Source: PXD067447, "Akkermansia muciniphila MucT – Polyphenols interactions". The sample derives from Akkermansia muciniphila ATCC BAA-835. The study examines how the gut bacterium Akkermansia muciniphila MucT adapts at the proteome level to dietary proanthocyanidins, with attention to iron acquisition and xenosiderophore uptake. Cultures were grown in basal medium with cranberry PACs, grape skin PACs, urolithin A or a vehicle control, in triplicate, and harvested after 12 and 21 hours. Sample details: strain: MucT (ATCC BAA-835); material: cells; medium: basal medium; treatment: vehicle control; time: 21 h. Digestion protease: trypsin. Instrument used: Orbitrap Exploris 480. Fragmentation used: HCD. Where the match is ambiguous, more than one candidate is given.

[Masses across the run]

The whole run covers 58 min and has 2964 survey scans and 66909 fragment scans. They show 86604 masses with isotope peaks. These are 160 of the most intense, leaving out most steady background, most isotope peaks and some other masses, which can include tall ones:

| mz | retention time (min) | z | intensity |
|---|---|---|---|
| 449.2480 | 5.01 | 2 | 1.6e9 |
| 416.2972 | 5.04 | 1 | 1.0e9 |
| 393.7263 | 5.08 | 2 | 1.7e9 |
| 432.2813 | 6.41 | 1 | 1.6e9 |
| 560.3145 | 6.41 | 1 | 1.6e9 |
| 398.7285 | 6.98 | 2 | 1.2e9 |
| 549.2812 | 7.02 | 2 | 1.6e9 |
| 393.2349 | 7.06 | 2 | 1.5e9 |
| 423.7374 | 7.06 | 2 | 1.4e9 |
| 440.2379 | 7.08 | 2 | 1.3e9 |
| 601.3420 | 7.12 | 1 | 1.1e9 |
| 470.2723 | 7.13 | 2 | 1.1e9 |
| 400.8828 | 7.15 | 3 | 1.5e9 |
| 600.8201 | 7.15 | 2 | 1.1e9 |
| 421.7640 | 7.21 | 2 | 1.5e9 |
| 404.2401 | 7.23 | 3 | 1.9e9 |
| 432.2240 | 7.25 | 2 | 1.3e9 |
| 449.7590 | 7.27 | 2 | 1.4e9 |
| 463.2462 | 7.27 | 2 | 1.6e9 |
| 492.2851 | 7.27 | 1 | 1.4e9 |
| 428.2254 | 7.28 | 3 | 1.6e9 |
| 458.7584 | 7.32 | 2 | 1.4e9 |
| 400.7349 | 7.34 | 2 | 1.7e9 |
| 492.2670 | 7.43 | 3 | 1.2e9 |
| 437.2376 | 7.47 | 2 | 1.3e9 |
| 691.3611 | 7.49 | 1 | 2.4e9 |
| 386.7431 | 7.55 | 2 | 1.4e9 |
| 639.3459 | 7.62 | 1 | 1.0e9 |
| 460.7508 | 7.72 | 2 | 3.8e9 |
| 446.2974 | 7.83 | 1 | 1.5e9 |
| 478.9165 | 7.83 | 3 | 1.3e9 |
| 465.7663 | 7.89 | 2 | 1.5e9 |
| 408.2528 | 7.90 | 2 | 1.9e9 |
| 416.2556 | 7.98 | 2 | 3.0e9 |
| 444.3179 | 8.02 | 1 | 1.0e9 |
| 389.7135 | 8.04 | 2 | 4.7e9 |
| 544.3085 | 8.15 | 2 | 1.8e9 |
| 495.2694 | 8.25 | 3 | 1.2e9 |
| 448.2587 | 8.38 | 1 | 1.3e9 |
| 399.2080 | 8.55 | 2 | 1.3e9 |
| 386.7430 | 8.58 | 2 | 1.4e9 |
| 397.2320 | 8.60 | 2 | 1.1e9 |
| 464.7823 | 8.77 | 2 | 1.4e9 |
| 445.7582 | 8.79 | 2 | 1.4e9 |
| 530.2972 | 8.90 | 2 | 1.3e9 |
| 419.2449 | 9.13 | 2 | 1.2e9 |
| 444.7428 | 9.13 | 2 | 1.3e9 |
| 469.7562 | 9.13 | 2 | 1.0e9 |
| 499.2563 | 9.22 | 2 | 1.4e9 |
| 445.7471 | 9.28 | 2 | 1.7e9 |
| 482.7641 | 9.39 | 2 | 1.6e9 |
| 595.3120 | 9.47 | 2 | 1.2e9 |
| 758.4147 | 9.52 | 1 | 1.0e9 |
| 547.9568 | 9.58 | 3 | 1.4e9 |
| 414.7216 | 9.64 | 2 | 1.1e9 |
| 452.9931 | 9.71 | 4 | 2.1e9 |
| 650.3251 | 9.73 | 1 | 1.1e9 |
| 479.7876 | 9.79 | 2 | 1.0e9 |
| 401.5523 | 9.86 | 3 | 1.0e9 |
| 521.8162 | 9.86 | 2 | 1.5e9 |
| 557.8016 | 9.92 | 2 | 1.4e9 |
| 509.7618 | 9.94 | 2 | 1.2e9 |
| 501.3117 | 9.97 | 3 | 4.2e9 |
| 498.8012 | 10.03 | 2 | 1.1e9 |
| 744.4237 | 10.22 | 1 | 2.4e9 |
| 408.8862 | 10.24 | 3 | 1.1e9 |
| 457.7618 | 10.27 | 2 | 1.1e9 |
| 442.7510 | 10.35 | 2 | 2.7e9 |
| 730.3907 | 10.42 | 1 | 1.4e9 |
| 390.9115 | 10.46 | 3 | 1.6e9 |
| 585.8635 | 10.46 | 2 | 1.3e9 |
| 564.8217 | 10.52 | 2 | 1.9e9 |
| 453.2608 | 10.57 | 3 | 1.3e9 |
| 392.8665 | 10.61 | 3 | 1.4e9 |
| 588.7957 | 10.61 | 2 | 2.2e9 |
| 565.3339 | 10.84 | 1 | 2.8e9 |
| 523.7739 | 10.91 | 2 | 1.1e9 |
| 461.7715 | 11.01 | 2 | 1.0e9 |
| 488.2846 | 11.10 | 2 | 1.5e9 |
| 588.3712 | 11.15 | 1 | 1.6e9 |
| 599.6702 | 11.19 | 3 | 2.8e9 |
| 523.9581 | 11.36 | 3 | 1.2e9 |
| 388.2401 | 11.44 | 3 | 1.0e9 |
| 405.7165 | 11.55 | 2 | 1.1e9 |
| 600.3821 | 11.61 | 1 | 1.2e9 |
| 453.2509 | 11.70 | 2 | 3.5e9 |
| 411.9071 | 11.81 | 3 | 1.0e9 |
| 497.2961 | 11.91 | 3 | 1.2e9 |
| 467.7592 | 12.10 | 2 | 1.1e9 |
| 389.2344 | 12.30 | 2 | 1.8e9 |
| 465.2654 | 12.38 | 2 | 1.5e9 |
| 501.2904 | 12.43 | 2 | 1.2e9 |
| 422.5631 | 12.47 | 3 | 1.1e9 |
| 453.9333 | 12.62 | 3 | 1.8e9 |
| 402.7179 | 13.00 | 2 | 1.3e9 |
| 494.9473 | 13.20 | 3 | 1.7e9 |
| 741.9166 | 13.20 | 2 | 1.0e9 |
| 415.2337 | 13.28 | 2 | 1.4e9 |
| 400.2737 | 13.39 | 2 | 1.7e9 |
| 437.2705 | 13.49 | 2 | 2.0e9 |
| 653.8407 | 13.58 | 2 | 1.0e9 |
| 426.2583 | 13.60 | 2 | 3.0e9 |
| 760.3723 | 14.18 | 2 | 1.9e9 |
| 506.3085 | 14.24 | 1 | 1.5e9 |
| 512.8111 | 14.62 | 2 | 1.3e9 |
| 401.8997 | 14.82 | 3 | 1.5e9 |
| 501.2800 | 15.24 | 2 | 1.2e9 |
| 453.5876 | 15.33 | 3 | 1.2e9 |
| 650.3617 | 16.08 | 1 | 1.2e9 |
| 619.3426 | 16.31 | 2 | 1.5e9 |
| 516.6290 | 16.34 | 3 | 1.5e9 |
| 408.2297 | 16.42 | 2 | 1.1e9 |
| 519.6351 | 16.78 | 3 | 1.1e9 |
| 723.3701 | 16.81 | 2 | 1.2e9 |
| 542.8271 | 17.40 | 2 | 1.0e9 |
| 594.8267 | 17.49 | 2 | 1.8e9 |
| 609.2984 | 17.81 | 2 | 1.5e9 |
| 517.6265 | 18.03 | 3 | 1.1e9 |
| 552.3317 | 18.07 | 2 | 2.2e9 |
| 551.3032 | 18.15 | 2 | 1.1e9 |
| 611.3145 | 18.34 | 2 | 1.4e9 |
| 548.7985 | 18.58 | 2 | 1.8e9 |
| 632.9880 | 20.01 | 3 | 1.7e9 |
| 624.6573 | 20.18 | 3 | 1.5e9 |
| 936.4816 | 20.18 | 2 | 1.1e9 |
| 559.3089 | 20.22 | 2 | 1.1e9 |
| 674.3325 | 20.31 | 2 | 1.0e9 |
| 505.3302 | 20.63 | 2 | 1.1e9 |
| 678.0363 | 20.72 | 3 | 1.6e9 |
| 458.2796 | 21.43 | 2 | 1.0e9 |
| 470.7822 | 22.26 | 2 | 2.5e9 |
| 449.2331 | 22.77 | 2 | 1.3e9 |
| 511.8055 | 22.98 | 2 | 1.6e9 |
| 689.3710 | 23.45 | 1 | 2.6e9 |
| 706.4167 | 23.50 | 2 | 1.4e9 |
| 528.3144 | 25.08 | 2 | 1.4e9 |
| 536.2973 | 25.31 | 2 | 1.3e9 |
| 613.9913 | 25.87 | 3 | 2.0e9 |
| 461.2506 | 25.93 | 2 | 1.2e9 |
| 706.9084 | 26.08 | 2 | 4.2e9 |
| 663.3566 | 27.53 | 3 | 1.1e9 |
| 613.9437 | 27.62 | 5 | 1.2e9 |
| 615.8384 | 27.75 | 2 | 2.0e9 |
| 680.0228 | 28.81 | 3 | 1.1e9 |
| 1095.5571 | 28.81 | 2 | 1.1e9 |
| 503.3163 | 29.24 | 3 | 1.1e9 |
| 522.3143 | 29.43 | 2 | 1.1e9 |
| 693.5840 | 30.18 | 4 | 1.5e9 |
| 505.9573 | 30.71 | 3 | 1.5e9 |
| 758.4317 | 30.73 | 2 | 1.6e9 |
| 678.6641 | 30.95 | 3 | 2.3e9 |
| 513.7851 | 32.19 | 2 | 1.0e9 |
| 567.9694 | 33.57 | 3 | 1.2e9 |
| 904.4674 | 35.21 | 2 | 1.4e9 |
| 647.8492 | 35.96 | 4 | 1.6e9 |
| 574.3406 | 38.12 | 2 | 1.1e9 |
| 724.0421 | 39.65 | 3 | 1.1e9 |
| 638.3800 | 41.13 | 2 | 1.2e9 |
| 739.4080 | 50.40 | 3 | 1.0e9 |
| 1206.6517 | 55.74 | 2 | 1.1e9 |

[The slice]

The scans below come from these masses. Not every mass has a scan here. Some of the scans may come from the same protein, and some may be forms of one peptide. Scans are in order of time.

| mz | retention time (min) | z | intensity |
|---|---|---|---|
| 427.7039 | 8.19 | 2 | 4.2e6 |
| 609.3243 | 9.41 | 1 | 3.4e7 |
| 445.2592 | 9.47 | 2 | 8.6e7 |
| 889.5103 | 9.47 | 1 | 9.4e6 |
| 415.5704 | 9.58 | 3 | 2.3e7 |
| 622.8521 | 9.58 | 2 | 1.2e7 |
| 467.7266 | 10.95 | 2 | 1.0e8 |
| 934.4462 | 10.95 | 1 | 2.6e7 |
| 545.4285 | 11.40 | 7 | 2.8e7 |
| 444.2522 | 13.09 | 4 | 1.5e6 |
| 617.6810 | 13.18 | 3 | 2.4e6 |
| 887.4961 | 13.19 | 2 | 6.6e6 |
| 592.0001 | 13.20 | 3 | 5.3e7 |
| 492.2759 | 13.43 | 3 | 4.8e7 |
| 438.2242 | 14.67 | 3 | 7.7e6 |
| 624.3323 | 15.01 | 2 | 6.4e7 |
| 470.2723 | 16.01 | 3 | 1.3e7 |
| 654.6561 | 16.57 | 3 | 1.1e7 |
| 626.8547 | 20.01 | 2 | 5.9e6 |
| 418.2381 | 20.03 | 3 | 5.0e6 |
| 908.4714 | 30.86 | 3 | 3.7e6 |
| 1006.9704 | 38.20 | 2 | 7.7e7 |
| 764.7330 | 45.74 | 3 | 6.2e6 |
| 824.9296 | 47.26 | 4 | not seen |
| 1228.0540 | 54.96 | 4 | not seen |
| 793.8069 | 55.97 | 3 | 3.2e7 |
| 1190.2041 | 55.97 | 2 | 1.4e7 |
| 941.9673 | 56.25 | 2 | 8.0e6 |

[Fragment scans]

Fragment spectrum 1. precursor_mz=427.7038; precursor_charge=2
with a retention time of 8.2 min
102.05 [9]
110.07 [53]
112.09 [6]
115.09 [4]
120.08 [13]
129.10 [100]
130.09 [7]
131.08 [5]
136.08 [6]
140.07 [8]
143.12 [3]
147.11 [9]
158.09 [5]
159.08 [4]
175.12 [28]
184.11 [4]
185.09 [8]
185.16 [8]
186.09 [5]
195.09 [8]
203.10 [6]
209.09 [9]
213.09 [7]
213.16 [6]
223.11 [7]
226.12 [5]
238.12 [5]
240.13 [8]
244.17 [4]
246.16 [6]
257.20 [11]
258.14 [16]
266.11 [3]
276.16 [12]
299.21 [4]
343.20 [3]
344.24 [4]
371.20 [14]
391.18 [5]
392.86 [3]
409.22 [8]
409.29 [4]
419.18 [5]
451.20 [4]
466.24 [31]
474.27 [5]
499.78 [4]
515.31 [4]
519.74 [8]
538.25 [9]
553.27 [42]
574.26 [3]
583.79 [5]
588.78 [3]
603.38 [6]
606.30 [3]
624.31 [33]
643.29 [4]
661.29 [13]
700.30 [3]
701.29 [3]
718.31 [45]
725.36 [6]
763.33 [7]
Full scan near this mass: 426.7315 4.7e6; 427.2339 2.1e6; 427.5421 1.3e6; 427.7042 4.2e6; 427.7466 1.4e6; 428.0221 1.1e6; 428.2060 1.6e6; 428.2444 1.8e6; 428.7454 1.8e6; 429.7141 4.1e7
Hits:
1. ETASGYAR, probability 0.99
Annotated peaks: {"a_1": 102.05, "imm. R-NH3": 112.09, "imm. Y": 136.08, "y_1-NH3": 158.09, "y_1": 175.12, "a_2": 203.10, "b_2-H2O": 213.09, "y_2": 246.16, "y_3": 409.22, "y_4": 466.24, "y_5": 553.27, "y_6-H2O": 606.30, "y_6": 624.31, "y_7": 725.36}

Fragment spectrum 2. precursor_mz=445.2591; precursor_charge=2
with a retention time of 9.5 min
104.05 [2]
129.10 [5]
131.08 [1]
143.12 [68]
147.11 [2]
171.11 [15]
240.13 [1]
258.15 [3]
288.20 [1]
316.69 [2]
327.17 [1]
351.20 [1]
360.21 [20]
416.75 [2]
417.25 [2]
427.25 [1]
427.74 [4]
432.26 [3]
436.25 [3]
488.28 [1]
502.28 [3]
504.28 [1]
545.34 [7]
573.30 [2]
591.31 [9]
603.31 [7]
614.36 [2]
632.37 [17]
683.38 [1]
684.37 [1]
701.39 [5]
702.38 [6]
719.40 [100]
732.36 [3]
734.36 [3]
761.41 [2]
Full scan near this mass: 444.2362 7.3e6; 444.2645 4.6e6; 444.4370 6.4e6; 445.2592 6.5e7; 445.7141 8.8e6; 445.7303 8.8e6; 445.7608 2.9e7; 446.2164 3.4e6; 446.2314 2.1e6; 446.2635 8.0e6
Hits:
1. GISSLREK, probability 0.99
Annotated peaks: {"y_1-H2O": 129.10, "a_2": 143.12, "y_1": 147.11, "b_2": 171.11, "b_3-H2O": 240.13, "b_3": 258.15, "y_5 2+": 316.69, "b_4-H2O": 327.17, "y_6-H2O 2+": 351.20, "y_6 2+": 360.21, "y_7 2+": 416.75, "y_3": 432.26, "parent-H2O 2+": 436.25, "y_4": 545.34, "b_6": 614.36, "y_5": 632.37, "y_6-H2O": 701.39, "y_6-NH3": 702.38, "y_6": 719.40}

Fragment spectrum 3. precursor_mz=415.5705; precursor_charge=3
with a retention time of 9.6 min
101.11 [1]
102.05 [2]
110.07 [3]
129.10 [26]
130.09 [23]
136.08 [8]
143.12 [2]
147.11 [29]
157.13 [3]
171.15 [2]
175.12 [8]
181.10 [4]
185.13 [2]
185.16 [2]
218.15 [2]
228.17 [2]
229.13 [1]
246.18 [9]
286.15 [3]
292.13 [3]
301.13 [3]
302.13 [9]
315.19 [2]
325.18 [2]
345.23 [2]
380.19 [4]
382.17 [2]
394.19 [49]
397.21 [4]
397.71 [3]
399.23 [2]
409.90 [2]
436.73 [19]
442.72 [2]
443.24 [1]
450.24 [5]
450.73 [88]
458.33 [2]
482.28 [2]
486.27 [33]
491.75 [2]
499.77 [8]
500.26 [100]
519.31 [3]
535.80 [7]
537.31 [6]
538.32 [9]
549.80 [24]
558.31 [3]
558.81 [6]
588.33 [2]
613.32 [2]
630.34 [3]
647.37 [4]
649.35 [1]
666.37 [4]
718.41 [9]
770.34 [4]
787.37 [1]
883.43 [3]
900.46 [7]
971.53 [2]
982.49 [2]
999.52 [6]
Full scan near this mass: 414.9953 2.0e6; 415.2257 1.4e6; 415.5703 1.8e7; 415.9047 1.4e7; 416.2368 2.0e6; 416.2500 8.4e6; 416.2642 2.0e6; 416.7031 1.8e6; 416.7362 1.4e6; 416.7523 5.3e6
Hits:
1. RREESELVVK, probability 0.99
Annotated peaks: {"imm. K": 101.11, "imm. E": 102.05, "y_1-H2O": 129.10, "y_1-NH3": 130.09, "y_1": 147.11, "y_2-H2O": 228.17, "y_2": 246.18, "b_4 2+": 286.15, "b_6 2+": 394.19, "parent-NH3 3+": 409.90, "b_7 2+": 450.73, "y_4": 458.33, "b_8-NH3 2+": 491.75, "b_8 2+": 500.26, "b_9 2+": 549.80, "b_6-NH3": 770.34, "b_6": 787.37, "b_7-NH3": 883.43, "b_7": 900.46, "a_8": 971.53, "b_8-NH3": 982.49, "b_8": 999.52}

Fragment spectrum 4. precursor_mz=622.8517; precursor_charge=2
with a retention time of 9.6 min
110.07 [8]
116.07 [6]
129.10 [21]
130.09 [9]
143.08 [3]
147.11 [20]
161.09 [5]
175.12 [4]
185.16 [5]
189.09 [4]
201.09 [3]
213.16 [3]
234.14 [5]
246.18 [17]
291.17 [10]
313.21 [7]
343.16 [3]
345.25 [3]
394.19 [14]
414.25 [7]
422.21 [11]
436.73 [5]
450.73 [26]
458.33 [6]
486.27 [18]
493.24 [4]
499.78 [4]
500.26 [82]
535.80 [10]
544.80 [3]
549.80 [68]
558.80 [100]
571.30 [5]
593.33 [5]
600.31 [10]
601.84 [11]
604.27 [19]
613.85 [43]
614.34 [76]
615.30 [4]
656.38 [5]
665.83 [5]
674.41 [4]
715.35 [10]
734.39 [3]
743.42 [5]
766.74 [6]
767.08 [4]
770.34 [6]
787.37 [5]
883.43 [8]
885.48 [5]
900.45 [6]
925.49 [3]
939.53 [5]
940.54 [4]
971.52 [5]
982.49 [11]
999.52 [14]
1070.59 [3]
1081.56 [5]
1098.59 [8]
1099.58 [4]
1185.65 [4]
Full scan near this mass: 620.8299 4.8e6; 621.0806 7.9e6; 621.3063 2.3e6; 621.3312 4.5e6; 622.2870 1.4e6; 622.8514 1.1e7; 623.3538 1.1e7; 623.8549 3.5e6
Same neutral mass as scan 3, at another charge and at about the same time. Recurring here: that scan's b_7, b_7 2+, b_8, b_8 2+, b_9 2+, y_1, y_2 and y_4.
Hits:
1. RREESELVVK, probability 0.99
Annotated peaks: {"y_1-H2O": 129.10, "y_1-NH3": 130.09, "y_1": 147.11, "internal LV-CO": 185.16, "internal LV": 213.16, "y_2": 246.18, "b_2": 313.21, "y_3": 345.25, "b_6 2+": 394.19, "b_7 2+": 450.73, "y_4": 458.33, "b_8 2+": 500.26, "y_9-H2O 2+": 535.80, "y_9 2+": 544.80, "b_9 2+": 549.80, "b_4": 571.30, "parent-H2O 2+": 613.85, "parent-NH3 2+": 614.34, "y_6": 674.41, "b_6-NH3": 770.34, "b_6": 787.37, "b_7-NH3": 883.43, "b_7": 900.45, "a_8": 971.52, "b_8-NH3": 982.49, "b_8": 999.52, "y_9-H2O": 1070.59, "b_9-NH3": 1081.56, "b_9": 1098.59}

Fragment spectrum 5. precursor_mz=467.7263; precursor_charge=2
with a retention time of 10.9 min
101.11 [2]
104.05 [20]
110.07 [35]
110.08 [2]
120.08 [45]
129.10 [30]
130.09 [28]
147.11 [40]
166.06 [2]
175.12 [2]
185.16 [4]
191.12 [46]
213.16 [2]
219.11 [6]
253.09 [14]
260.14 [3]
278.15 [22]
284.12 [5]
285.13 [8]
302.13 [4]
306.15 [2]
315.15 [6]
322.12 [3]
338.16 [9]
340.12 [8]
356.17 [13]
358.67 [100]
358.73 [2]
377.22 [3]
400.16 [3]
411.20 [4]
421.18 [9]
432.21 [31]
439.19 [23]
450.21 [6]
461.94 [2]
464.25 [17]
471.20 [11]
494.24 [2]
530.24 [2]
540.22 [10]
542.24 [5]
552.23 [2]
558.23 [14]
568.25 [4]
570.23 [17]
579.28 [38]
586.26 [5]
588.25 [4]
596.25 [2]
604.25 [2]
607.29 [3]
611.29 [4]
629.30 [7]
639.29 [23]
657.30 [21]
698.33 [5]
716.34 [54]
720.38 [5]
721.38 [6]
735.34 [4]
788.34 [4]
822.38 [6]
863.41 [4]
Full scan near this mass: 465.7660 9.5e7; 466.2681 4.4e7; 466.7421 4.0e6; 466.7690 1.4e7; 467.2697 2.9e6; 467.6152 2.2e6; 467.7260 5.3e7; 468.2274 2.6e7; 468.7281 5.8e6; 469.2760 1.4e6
Hits:
1. AFHDSVMK, probability 0.99
Annotated peaks: {"imm. K": 101.11, "imm. M": 104.05, "imm. H": 110.07, "imm. F": 120.08, "y_1-H2O": 129.10, "y_1-NH3": 130.09, "y_1": 147.11, "a_2": 191.12, "b_2": 219.11, "internal HD": 253.09, "y_2-H2O": 260.14, "y_2": 278.15, "internal DSV-H2O": 284.12, "internal FH": 285.13, "internal DSV": 302.13, "internal HDS-H2O": 322.12, "b_3-H2O": 338.16, "internal HDS": 340.12, "b_3": 356.17, "y_6 2+": 358.67, "y_3": 377.22, "internal FHD": 400.16, "y_7 2+": 432.21, "internal HDSV": 439.19, "y_4": 464.25, "b_4": 471.20, "a_5": 530.24, "b_5-H2O": 540.22, "b_5": 558.23, "y_5": 579.28, "b_6-H2O": 639.29, "b_6": 657.30, "y_6-H2O": 698.33, "y_6": 716.34, "b_7": 788.34, "y_7": 863.41}

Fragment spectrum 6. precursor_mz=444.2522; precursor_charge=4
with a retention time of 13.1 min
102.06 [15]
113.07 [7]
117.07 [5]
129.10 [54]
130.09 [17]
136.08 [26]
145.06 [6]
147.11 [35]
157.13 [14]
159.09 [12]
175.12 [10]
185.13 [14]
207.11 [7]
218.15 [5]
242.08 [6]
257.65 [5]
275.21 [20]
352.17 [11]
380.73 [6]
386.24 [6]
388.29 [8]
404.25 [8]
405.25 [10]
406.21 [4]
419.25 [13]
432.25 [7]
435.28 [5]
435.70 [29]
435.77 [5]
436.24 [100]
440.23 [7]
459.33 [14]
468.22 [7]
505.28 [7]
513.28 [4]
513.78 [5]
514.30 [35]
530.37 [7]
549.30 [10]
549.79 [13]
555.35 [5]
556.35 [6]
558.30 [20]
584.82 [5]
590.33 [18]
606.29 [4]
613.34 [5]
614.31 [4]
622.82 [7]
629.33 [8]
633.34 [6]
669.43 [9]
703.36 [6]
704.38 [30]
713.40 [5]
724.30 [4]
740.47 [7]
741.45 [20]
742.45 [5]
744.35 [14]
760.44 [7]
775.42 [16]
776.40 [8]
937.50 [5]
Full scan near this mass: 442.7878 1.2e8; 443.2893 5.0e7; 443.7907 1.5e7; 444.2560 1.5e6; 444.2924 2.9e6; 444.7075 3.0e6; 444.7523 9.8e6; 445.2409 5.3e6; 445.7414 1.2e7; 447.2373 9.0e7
Hits:
1. KLERNPVYDEAALKK, probability 0.99
Annotated peaks: {"imm. E": 102.06, "y_1-H2O": 129.10, "y_1-NH3": 130.09, "imm. Y": 136.08, "y_1": 147.11, "y_2": 275.21, "y_3": 388.29, "b_7 2+": 419.25, "y_4": 459.33, "internal LERN": 513.28, "y_5": 530.37, "y_14 3+": 549.30, "b_9-NH3 2+": 549.79, "b_9 2+": 558.30, "b_10-NH3 2+": 614.31, "b_10 2+": 622.82, "y_8": 937.50}
Probably mixed in: LAAQVMAGK (2+), giving b_2 185.13, y_5 505.28, y_6 633.34, y_7 704.38, y_8 775.42

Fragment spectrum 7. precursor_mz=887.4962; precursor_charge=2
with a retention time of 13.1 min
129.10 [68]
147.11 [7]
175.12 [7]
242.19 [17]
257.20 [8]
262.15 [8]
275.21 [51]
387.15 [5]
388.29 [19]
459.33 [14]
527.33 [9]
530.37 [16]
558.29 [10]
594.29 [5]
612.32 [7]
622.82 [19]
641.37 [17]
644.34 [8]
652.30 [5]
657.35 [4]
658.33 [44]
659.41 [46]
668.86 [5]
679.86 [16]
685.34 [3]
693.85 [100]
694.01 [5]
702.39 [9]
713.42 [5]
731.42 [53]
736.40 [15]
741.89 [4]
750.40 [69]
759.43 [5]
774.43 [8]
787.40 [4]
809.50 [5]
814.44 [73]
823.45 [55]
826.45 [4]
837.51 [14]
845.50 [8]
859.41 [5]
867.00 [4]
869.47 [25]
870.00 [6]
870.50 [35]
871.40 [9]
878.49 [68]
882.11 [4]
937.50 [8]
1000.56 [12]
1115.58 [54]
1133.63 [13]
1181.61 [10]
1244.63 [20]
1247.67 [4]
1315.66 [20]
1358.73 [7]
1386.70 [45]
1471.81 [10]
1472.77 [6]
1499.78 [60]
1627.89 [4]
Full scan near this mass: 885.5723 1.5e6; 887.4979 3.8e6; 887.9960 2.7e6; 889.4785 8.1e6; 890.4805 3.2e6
Same neutral mass as scan 6, at another charge and at about the same time. Recurring here: that scan's b_9 2+, b_10 2+, y_1, y_2, y_3, y_4, y_5 and y_8.
Hits:
1. KLERNPVYDEAALKK, probability 0.99
Annotated peaks: {"y_1-H2O": 129.10, "y_1": 147.11, "b_2": 242.19, "y_2-H2O": 257.20, "y_2": 275.21, "internal DEAA": 387.15, "y_3": 388.29, "y_4": 459.33, "b_4": 527.33, "y_5": 530.37, "b_9 2+": 558.29, "b_10 2+": 622.82, "b_5": 641.37, "b_11 2+": 658.33, "y_6": 659.41, "b_12-NH3 2+": 685.34, "b_12 2+": 693.85, "y_12 2+": 702.39, "b_13 2+": 750.40, "y_7": 774.43, "a_7": 809.50, "b_14 2+": 814.44, "y_14 2+": 823.45, "b_7": 837.51, "parent-H2O 2+": 878.49, "y_8": 937.50, "b_8": 1000.56, "b_9": 1115.58, "y_10": 1133.63, "b_10": 1244.63, "y_11": 1247.67, "b_11": 1315.66, "b_12": 1386.70, "b_13": 1499.78, "b_14": 1627.89}

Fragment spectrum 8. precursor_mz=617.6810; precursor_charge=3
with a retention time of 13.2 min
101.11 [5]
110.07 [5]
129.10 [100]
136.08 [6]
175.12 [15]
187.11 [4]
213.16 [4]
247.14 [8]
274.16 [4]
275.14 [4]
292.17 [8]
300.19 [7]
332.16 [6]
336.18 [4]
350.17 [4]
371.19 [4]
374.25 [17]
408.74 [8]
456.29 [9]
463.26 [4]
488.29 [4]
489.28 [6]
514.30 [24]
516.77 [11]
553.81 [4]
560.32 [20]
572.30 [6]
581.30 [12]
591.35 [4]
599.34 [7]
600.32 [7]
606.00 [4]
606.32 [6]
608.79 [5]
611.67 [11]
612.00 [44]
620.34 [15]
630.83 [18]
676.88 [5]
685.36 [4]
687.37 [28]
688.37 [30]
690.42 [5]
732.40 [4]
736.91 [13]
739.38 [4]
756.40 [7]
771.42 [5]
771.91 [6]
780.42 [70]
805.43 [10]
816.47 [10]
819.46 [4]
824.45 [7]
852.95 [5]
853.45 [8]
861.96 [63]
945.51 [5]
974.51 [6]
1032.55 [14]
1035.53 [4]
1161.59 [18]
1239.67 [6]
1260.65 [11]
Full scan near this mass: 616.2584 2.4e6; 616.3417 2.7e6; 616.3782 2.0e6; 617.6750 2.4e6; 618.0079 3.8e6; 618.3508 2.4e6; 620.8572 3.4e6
Hits:
1. KLEQLPDGPEKKEALR, probability 0.90
Annotated peaks: {"a_1": 101.11, "y_1": 175.12, "y_9 2+": 514.30, "parent-H2O 3+": 611.67, "y_11 2+": 620.34, "y_12 2+": 676.88, "y_13-NH3 2+": 732.40, "y_14 2+": 805.43, "b_7": 824.45, "y_15-NH3 2+": 853.45, "y_11": 1239.67}
Probably mixed in: KYSVLVESEKQADKAR (3+), giving b_2 292.17, y_3 374.25, y_4 489.28, y_5 560.32, b_5 591.35, y_6 688.37, b_6 690.42, y_7 816.47, b_7 819.46, y_8 945.51, y_9 1032.55, b_9 1035.53, y_10 1161.59, y_11 1260.65

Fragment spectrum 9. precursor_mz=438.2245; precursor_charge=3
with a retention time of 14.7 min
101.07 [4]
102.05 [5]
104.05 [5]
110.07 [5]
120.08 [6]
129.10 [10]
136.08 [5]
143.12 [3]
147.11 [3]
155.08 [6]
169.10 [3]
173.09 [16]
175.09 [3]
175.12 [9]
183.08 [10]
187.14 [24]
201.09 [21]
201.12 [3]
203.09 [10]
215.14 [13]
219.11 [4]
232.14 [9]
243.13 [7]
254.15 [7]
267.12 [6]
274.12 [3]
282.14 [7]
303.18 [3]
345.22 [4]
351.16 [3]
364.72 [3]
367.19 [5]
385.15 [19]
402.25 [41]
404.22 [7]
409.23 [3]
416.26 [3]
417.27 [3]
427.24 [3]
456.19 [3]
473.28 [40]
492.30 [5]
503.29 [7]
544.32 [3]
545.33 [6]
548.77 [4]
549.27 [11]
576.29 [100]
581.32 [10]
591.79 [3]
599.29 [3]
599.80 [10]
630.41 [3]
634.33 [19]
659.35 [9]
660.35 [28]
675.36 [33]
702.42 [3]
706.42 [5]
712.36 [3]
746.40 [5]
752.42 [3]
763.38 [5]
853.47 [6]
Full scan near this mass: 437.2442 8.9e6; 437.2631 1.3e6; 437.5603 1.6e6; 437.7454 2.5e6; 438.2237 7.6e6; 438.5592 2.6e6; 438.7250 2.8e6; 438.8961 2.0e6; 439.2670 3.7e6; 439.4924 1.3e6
Hits: no confident match

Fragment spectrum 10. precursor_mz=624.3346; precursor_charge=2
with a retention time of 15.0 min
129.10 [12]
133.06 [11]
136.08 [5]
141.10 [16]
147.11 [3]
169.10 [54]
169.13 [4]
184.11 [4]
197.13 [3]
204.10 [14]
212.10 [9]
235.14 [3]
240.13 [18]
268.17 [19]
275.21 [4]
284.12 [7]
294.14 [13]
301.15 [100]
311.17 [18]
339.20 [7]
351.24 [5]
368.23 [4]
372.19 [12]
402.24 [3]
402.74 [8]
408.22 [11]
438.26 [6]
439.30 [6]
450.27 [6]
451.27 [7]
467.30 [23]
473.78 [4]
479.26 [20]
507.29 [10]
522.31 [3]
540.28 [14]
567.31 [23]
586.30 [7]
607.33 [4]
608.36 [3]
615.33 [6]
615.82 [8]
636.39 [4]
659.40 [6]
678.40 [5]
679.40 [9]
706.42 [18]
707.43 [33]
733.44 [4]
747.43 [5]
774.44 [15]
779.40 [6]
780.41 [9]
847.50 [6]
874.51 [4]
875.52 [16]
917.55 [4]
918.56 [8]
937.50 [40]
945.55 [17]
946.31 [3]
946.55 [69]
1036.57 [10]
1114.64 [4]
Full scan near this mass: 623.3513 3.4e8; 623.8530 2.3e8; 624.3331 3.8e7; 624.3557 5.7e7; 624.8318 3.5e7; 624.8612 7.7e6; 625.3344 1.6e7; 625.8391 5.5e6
Compared with scan 7, this peptide measures about 526.32 Da lighter. Shared peaks include scan 7's y_1, y_2, y_6, y_7 and y_8.
Hits:
1. NPVYDEAALKK, probability 0.99
Annotated peaks: {"y_1-H2O": 129.10, "imm. Y": 136.08, "y_1": 147.11, "a_2": 184.11, "b_2": 212.10, "y_2": 275.21, "b_3-NH3": 294.14, "b_3": 311.17, "y_10 2+": 567.31, "parent-H2O 2+": 615.33, "parent-NH3 2+": 615.82, "y_6": 659.40, "y_7": 774.44, "y_8": 937.50, "y_9": 1036.57}
Probably mixed in: KAPAVPAAPAAPAN (2+), giving y_1 133.06, y_2 204.10, y_3 301.15, b_4 368.23, y_4 372.19, b_5 467.30, y_6 540.28, b_8 706.42, y_9 779.40, b_10 874.51, b_11 945.55

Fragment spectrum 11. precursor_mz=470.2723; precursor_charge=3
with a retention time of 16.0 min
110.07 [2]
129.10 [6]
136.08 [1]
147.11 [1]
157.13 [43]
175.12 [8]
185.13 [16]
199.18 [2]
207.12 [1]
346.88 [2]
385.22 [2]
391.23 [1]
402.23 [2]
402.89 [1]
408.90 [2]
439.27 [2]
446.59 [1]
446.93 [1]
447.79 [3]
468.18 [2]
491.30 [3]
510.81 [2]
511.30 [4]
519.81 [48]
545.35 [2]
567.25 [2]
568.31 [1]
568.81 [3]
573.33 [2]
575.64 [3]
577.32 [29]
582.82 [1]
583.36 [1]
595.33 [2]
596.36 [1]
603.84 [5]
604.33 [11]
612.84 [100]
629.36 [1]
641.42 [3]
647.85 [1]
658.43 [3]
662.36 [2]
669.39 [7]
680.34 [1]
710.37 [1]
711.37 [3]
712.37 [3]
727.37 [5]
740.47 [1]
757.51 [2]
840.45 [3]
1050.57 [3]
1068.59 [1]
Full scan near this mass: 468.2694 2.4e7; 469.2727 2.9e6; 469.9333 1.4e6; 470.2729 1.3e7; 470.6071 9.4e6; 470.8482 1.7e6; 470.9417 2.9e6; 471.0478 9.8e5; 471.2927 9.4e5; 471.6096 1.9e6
Hits:
1. ALADGSHVITIRR, probability 0.99
Annotated peaks: {"imm. H": 110.07, "a_2": 157.13, "y_1": 175.12, "b_2": 185.13, "y_10 3+": 385.22, "y_11 3+": 408.90, "y_7-NH3 2+": 439.27, "y_12 3+": 446.59, "y_12 3+ isotope": 446.93, "y_7 2+": 447.79, "y_8 2+": 491.30, "y_9-H2O 2+": 510.81, "y_9-NH3 2+": 511.30, "y_9 2+": 519.81, "y_4": 545.35, "y_10-NH3 2+": 568.81, "y_10 2+": 577.32, "y_11-H2O 2+": 603.84, "y_11-NH3 2+": 604.33, "y_11 2+": 612.84, "y_5": 658.43, "y_12 2+": 669.39, "y_6-NH3": 740.47, "y_6": 757.51}

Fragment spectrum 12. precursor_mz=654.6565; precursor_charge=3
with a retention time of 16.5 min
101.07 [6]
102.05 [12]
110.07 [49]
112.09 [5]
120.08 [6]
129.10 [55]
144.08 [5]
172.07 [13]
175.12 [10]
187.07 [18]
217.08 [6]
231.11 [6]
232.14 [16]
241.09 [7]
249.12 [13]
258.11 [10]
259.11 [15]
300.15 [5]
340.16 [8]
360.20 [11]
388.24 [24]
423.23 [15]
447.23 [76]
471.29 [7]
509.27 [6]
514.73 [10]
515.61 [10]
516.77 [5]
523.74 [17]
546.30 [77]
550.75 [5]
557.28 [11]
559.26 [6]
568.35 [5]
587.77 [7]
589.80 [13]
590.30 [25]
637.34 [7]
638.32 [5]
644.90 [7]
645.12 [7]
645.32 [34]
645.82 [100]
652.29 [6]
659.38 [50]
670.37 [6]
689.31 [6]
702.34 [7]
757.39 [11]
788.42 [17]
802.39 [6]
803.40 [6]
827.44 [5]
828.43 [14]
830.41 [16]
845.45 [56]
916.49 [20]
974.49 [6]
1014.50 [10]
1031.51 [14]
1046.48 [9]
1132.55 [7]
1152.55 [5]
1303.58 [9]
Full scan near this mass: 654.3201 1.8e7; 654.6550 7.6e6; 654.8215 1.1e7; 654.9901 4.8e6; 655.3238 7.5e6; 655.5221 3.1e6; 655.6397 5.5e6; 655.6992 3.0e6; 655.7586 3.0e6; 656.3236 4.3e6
Hits:
1. NGSVKDTQTDAGELVSQGR, probability 0.99
Annotated peaks: {"imm. Q": 101.07, "imm. E": 102.05, "imm. R-NH3": 112.09, "a_2": 144.08, "b_2": 172.07, "y_1": 175.12, "internal DA": 187.07, "internal DT": 217.08, "a_3": 231.11, "y_2": 232.14, "b_3-H2O": 241.09, "internal AGE": 258.11, "b_3": 259.11, "internal GEL": 300.15, "b_4-H2O": 340.16, "y_3": 360.20, "y_8 2+": 423.23, "y_4": 447.23, "b_10-H2O 2+": 514.73, "b_10 2+": 523.74, "y_5": 546.30, "b_11-NH3 2+": 550.75, "b_11 2+": 559.26, "b_12 2+": 587.77, "b_13 2+": 652.29, "y_6": 659.38, "b_7": 702.34, "y_7": 788.42, "y_8-H2O": 827.44, "b_8": 830.41, "y_8": 845.45, "y_9": 916.49, "y_10-NH3": 1014.50, "y_10": 1031.51, "b_10": 1046.48, "y_11": 1132.55, "b_13": 1303.58}

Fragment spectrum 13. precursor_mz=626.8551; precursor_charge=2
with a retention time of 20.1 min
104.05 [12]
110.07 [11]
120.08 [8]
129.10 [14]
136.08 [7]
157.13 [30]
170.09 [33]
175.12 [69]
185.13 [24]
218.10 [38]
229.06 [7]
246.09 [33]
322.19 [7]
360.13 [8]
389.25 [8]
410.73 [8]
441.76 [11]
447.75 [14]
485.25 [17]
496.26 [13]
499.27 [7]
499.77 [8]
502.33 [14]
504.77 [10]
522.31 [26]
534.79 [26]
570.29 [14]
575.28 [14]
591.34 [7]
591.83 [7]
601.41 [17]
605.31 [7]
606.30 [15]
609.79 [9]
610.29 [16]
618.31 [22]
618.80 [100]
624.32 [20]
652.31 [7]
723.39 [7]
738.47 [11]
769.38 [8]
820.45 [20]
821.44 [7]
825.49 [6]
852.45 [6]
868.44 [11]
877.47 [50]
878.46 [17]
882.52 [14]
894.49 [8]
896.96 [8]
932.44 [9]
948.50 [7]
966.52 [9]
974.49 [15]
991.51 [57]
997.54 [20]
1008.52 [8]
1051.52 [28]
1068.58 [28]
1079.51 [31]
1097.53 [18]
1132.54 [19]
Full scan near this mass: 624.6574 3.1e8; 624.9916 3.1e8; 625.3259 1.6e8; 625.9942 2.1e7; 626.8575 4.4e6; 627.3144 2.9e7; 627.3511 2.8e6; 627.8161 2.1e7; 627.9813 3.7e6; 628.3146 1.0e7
Relative to scan 11, the neutral mass is about 156.10 Da lighter. Shared peaks include scan 11's b_2 and y_1. Shifted by that mass, divided by the ion's charge: that scan's y_4 to 389.25 (y_3 here), y_5 to 502.33 (y_4 here), y_6 to 601.41 (y_5 here), y_9 2+ to 441.76 (y_8 2+ here), y_10 2+ to 499.27 (y_9 2+ here).
Hits:
1. ALADGSHVITIR, probability 0.99
Annotated peaks: {"imm. H": 110.07, "a_2": 157.13, "y_1": 175.12, "b_2": 185.13, "y_3": 389.25, "y_8 2+": 441.76, "y_9 2+": 499.27, "y_9 2+ isotope": 499.77, "y_4": 502.33, "y_10 2+": 534.79, "y_11 2+": 591.34, "y_11 2+ isotope": 591.83, "y_5": 601.41, "b_7": 652.31, "y_6": 738.47, "y_7": 825.49, "y_8": 882.52, "y_9": 997.54, "y_10": 1068.58}
Probably mixed in: NMNGPVRYFR (2+), giving b_2 246.09, y_2 322.19, b_3 360.13, y_3 485.25, y_7 894.49, b_8 932.44, b_9 1079.51

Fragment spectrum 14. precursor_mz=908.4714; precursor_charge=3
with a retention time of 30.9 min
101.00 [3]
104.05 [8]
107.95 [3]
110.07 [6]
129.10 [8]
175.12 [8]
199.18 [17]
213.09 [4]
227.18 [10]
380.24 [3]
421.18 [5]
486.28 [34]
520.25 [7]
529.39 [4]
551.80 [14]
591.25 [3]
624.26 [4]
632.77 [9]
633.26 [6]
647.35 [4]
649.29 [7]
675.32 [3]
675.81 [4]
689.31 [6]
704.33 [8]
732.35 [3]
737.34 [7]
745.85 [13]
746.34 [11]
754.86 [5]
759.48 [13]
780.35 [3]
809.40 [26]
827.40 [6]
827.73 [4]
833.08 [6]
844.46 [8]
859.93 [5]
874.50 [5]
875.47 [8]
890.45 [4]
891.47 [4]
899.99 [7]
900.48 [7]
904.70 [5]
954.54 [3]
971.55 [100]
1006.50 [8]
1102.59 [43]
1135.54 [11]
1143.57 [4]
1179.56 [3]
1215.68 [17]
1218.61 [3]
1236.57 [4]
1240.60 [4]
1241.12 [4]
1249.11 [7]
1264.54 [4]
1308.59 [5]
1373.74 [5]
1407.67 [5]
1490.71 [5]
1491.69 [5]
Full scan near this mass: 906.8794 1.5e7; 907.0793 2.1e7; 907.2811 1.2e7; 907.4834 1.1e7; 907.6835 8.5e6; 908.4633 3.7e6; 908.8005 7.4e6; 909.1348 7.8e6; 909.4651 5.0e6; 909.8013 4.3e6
Hits:
1. LLPDHAVEMETNGTIMPDTELLKR, probability 0.90
Annotated peaks: {"imm. M": 104.05, "imm. H": 110.07, "y_1": 175.12, "a_2": 199.18, "internal PD": 213.09, "b_2": 227.18, "y_6 2+": 380.24, "internal PDHA": 421.18, "y_8 2+": 486.28, "internal PDHAV": 520.25, "y_4": 529.39, "y_9 2+": 551.80, "b_6": 647.35, "internal PDHAVE": 649.29, "b_12 2+": 675.81, "b_13 2+": 704.33, "b_14-H2O 2+": 745.85, "b_14-NH3 2+": 746.34, "b_14 2+": 754.86, "y_6": 759.48, "y_22 3+": 833.08, "y_7": 874.50, "b_8": 875.47, "y_8-NH3": 954.54, "y_8": 971.55, "b_9": 1006.50, "y_9": 1102.59, "b_10": 1135.54, "y_10": 1215.68, "b_11": 1236.57, "y_22-NH3 2+": 1240.60, "y_22 2+": 1249.11, "y_12": 1373.74, "b_13": 1407.67, "b_14-H2O": 1490.71, "b_14-NH3": 1491.69}

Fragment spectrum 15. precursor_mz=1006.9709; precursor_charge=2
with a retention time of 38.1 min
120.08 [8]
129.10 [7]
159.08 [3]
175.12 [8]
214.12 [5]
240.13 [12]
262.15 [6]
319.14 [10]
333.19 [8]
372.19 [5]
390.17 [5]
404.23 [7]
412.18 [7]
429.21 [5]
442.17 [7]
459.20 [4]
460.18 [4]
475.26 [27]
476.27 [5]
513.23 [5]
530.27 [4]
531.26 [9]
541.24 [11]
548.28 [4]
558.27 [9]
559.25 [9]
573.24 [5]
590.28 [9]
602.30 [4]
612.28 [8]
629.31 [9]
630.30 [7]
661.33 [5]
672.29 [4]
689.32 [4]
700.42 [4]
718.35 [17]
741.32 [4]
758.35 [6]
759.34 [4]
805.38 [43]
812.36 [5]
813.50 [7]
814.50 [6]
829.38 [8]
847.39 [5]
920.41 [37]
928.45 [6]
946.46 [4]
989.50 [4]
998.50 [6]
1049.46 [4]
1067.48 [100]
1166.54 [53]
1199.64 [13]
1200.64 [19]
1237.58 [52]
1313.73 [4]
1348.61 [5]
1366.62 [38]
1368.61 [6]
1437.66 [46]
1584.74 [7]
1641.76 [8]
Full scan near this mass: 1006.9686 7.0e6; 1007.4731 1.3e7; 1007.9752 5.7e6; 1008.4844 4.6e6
Hits:
1. GTVNGFAEAVFDSGADAAASR, probability 0.99
Annotated peaks: {"imm. F": 120.08, "b_2": 159.08, "y_1": 175.12, "internal VN": 214.12, "b_3-H2O": 240.13, "y_2": 262.15, "internal NGF": 319.14, "y_3": 333.19, "b_4": 372.19, "y_4": 404.23, "b_5-NH3": 412.18, "b_5": 429.21, "y_5": 475.26, "b_6-H2O": 558.27, "b_6-NH3": 559.25, "y_6": 590.28, "b_7-H2O": 629.31, "y_7": 661.33, "y_8": 718.35, "b_8-H2O": 758.35, "y_9": 805.38, "b_9-H2O": 829.38, "b_9": 847.39, "y_10": 920.41, "b_10-H2O": 928.45, "b_10": 946.46, "y_11-H2O": 1049.46, "y_11": 1067.48, "y_12": 1166.54, "y_13": 1237.58, "y_14-H2O": 1348.61, "y_14": 1366.62, "y_15": 1437.66, "y_16": 1584.74, "y_17": 1641.76}

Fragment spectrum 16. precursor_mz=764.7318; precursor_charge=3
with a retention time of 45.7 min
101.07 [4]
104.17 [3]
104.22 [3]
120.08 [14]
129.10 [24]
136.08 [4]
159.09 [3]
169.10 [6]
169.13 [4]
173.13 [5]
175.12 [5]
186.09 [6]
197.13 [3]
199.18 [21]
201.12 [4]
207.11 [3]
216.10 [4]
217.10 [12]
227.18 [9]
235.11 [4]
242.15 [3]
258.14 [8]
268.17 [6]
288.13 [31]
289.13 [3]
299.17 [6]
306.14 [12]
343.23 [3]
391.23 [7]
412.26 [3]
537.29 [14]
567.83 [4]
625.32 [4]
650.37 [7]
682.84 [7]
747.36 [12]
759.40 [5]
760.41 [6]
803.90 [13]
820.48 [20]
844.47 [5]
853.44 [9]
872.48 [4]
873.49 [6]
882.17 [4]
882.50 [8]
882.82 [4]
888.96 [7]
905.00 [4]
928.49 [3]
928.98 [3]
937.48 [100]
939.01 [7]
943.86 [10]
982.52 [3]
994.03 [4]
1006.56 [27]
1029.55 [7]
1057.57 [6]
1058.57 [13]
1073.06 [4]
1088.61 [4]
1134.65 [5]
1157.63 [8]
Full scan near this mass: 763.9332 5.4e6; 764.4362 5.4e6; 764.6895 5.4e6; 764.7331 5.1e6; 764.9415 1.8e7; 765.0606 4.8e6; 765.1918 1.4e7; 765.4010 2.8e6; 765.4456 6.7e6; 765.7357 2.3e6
Hits:
1. FSALPAVIEAMYAPELRGNSR, probability 0.99
Annotated peaks: {"imm. F": 120.08, "imm. Y": 136.08, "internal PA": 169.10, "y_1": 175.12, "a_2": 207.11, "b_2-H2O": 217.10, "b_2": 235.11, "internal PAV": 268.17, "b_3-H2O": 288.13, "b_3": 306.14, "y_12 2+": 682.84, "y_13 2+": 747.36, "y_14 2+": 803.90, "y_15 2+": 853.44, "y_16 2+": 888.96, "y_8": 928.49, "y_17-NH3 2+": 928.98, "y_17 2+": 937.48, "y_9-NH3": 982.52, "y_18 2+": 994.03, "y_19 2+": 1029.55, "y_20 2+": 1073.06}
Probably mixed in: ILGQLNAGDLFRGLTPAALKWGILPAGHR (4+), giving b_2 227.18, b_4 412.26, y_5 537.29, y_6 650.37, y_8 820.48, y_9 1006.56, y_10 1134.65

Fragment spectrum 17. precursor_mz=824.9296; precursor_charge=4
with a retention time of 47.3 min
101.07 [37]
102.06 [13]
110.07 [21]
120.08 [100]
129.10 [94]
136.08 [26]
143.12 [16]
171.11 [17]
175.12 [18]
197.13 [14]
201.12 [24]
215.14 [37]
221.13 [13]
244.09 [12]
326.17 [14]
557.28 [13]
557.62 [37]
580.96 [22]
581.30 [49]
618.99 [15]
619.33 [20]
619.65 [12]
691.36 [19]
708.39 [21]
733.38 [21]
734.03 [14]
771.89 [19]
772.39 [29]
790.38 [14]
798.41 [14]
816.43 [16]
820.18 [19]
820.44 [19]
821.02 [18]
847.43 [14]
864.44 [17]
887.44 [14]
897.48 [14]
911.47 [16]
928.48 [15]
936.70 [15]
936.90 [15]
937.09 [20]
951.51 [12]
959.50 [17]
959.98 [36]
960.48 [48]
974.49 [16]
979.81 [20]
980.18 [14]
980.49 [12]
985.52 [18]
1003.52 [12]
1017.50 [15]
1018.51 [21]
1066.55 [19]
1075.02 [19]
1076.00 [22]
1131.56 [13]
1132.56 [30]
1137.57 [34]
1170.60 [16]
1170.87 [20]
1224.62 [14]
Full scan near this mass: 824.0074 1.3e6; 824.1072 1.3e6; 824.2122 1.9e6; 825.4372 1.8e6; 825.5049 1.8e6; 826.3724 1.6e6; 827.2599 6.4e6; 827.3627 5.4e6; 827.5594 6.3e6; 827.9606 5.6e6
Hits: unknown

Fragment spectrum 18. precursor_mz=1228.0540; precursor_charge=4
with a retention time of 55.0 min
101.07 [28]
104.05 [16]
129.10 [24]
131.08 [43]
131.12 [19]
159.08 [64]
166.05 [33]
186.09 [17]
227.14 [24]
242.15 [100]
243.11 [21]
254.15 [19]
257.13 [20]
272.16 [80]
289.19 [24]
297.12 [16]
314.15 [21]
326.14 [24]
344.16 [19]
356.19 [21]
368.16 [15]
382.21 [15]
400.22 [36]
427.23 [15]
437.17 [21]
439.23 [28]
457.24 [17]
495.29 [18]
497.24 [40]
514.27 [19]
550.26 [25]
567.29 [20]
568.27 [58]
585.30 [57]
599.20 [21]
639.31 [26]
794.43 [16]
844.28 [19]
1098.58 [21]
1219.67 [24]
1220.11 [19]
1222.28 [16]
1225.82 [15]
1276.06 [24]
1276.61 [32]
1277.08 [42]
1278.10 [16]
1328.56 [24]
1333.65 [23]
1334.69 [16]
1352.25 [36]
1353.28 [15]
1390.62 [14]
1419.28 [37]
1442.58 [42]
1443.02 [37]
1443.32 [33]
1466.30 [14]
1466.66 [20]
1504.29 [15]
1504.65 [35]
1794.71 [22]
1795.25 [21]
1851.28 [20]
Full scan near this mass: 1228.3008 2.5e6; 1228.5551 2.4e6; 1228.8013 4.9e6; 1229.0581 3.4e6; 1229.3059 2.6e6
Hits: not identified

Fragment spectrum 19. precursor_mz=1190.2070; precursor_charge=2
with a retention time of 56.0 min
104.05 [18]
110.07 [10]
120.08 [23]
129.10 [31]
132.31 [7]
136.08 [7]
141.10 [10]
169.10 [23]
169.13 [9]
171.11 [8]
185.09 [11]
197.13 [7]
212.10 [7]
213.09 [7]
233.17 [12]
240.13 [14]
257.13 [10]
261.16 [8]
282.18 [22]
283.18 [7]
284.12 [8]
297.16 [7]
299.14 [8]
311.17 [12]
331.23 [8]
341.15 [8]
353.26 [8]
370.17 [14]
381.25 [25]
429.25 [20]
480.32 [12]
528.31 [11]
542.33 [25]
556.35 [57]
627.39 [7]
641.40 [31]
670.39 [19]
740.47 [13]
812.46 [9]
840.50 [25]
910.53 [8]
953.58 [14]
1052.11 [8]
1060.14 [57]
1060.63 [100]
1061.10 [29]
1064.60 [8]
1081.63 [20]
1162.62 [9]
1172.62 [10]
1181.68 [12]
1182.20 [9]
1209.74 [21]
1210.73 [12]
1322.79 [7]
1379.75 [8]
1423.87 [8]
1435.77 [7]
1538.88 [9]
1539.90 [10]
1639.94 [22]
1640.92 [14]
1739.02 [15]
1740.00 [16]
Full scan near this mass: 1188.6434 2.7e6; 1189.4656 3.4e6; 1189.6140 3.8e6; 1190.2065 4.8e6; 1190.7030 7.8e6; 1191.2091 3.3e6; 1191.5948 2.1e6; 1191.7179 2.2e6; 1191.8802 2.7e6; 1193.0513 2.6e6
Hits:
1. FLPALVVTDTLKQLGLNPGAALK, probability 0.99
Annotated peaks: {"imm. F": 120.08, "y_1-H2O": 129.10, "internal PA-CO": 141.10, "internal PA": 169.10, "internal LG": 171.11, "internal NP": 212.10, "a_2": 233.17, "b_2": 261.16, "internal LPA": 282.18, "internal PGAA": 297.16, "y_3": 331.23, "internal PALV": 381.25, "b_4": 429.25, "internal PALVV": 480.32, "b_5": 542.33, "y_6": 556.35, "b_6": 641.40, "y_7": 670.39, "b_7": 740.47, "y_9": 840.50, "y_18-H2O 2+": 910.53, "y_10": 953.58, "b_21-NH3 2+": 1052.11, "y_21 2+": 1060.14, "y_11-NH3": 1064.60, "y_11": 1081.63, "parent-NH3 2+": 1181.68, "y_12": 1209.74, "y_14": 1423.87, "y_15": 1538.88, "b_14": 1539.90, "y_16": 1639.94, "y_17": 1739.02}

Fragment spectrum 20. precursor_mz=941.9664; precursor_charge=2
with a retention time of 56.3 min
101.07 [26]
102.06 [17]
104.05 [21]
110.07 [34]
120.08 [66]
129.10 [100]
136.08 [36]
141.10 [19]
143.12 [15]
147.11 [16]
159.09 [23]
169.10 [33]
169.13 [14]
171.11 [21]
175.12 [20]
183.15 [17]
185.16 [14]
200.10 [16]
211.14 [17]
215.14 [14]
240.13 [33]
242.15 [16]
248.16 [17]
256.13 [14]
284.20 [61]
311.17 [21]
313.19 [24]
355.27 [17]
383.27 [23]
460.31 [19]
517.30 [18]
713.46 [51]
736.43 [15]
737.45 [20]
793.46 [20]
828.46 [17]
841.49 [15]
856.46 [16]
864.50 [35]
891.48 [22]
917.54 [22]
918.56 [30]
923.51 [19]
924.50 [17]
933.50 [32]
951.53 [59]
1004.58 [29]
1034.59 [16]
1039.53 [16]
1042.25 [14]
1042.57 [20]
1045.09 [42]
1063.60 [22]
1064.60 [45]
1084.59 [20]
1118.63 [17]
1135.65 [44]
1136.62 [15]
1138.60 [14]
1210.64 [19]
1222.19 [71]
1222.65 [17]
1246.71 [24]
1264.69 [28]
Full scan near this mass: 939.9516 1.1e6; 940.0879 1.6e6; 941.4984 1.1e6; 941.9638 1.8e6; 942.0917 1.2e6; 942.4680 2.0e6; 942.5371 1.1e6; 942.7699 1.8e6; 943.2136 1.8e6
Hits:
1. DTADCLEALSAYLLQTR, probability 0.99
Annotated peaks: {"imm. Q": 101.07, "imm. E": 102.06, "imm. Y": 136.08, "y_1": 175.12, "y_6": 793.46, "y_7": 864.50, "y_8": 951.53, "y_9": 1064.60, "y_10-NH3": 1118.63, "y_10": 1135.65, "y_11": 1264.69}

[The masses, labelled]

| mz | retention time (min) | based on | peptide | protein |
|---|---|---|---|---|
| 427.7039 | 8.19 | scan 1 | ETASGYAR | Alpha-2-macroglobulin domain protein (B2ULJ9) |
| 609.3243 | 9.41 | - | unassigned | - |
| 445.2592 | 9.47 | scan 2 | GISSLREK | Alpha-2-macroglobulin domain protein (B2ULJ9) |
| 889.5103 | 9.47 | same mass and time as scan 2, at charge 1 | GISSLREK | Alpha-2-macroglobulin domain protein (B2ULJ9) |
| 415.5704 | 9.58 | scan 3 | RREESELVVK | Alpha-2-macroglobulin domain protein (B2ULJ9) |
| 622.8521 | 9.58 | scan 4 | RREESELVVK | Alpha-2-macroglobulin domain protein (B2ULJ9) |
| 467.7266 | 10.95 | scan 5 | AFHDSVMK | Alpha-2-macroglobulin domain protein (B2ULJ9) |
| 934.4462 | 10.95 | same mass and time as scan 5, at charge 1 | AFHDSVMK | Alpha-2-macroglobulin domain protein (B2ULJ9) |
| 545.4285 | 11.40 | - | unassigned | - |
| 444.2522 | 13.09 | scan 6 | KLERNPVYDEAALKK | Alpha-2-macroglobulin domain protein (B2ULJ9) |
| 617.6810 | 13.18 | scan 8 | KLEQLPDGPEKKEALR | Alpha-2-macroglobulin domain protein (B2ULJ9) |
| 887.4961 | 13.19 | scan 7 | KLERNPVYDEAALKK | Alpha-2-macroglobulin domain protein (B2ULJ9) |
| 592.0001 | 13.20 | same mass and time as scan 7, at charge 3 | KLERNPVYDEAALKK | Alpha-2-macroglobulin domain protein (B2ULJ9) |
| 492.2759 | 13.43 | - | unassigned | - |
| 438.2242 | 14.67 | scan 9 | unassigned | - |
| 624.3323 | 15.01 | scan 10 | NPVYDEAALKK | Alpha-2-macroglobulin domain protein (B2ULJ9) |
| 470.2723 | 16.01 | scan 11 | ALADGSHVITIRR | Alpha-2-macroglobulin domain protein (B2ULJ9) |
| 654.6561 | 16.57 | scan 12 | NGSVKDTQTDAGELVSQGR | Alpha-2-macroglobulin domain protein (B2ULJ9) |
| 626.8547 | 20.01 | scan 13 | ALADGSHVITIR | Alpha-2-macroglobulin domain protein (B2ULJ9) |
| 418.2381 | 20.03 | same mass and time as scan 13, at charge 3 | ALADGSHVITIR | Alpha-2-macroglobulin domain protein (B2ULJ9) |
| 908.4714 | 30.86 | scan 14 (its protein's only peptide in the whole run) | LLPDHAVEMETNGTIMPDTELLKR | queE (rests on one peptide) |
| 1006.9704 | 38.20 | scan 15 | GTVNGFAEAVFDSGADAAASR | Alpha-2-macroglobulin domain protein (B2ULJ9) |
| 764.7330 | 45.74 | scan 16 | FSALPAVIEAMYAPELRGNSR | Alpha-2-macroglobulin domain protein (B2ULJ9) |
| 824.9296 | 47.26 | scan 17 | unassigned | - |
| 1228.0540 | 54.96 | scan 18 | unassigned | - |
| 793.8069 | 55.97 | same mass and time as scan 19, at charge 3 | FLPALVVTDTLKQLGLNPGAALK | Alpha-2-macroglobulin domain protein (B2ULJ9) |
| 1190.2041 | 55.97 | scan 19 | FLPALVVTDTLKQLGLNPGAALK | Alpha-2-macroglobulin domain protein (B2ULJ9) |
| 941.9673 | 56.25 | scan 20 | DTADCLEALSAYLLQTR | Alpha-2-macroglobulin domain protein (B2ULJ9) |

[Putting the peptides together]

- Scans 1, 2, 3, 4, 5, 6, 7, 8, 10, 11, 12, 13, 15, 16, 19 and 20: 14 peptides of Alpha-2-macroglobulin domain protein (Amuc_1565, B2ULJ9). These scans cover residues 1251-1271, 1524-1533, 1564-1586, 1600-1622, 1627-1634, 1702-1717, 1859-1875, 1915-1927, 1972-1990, 2039-2046 and 2087-2107 of its 2125 residues.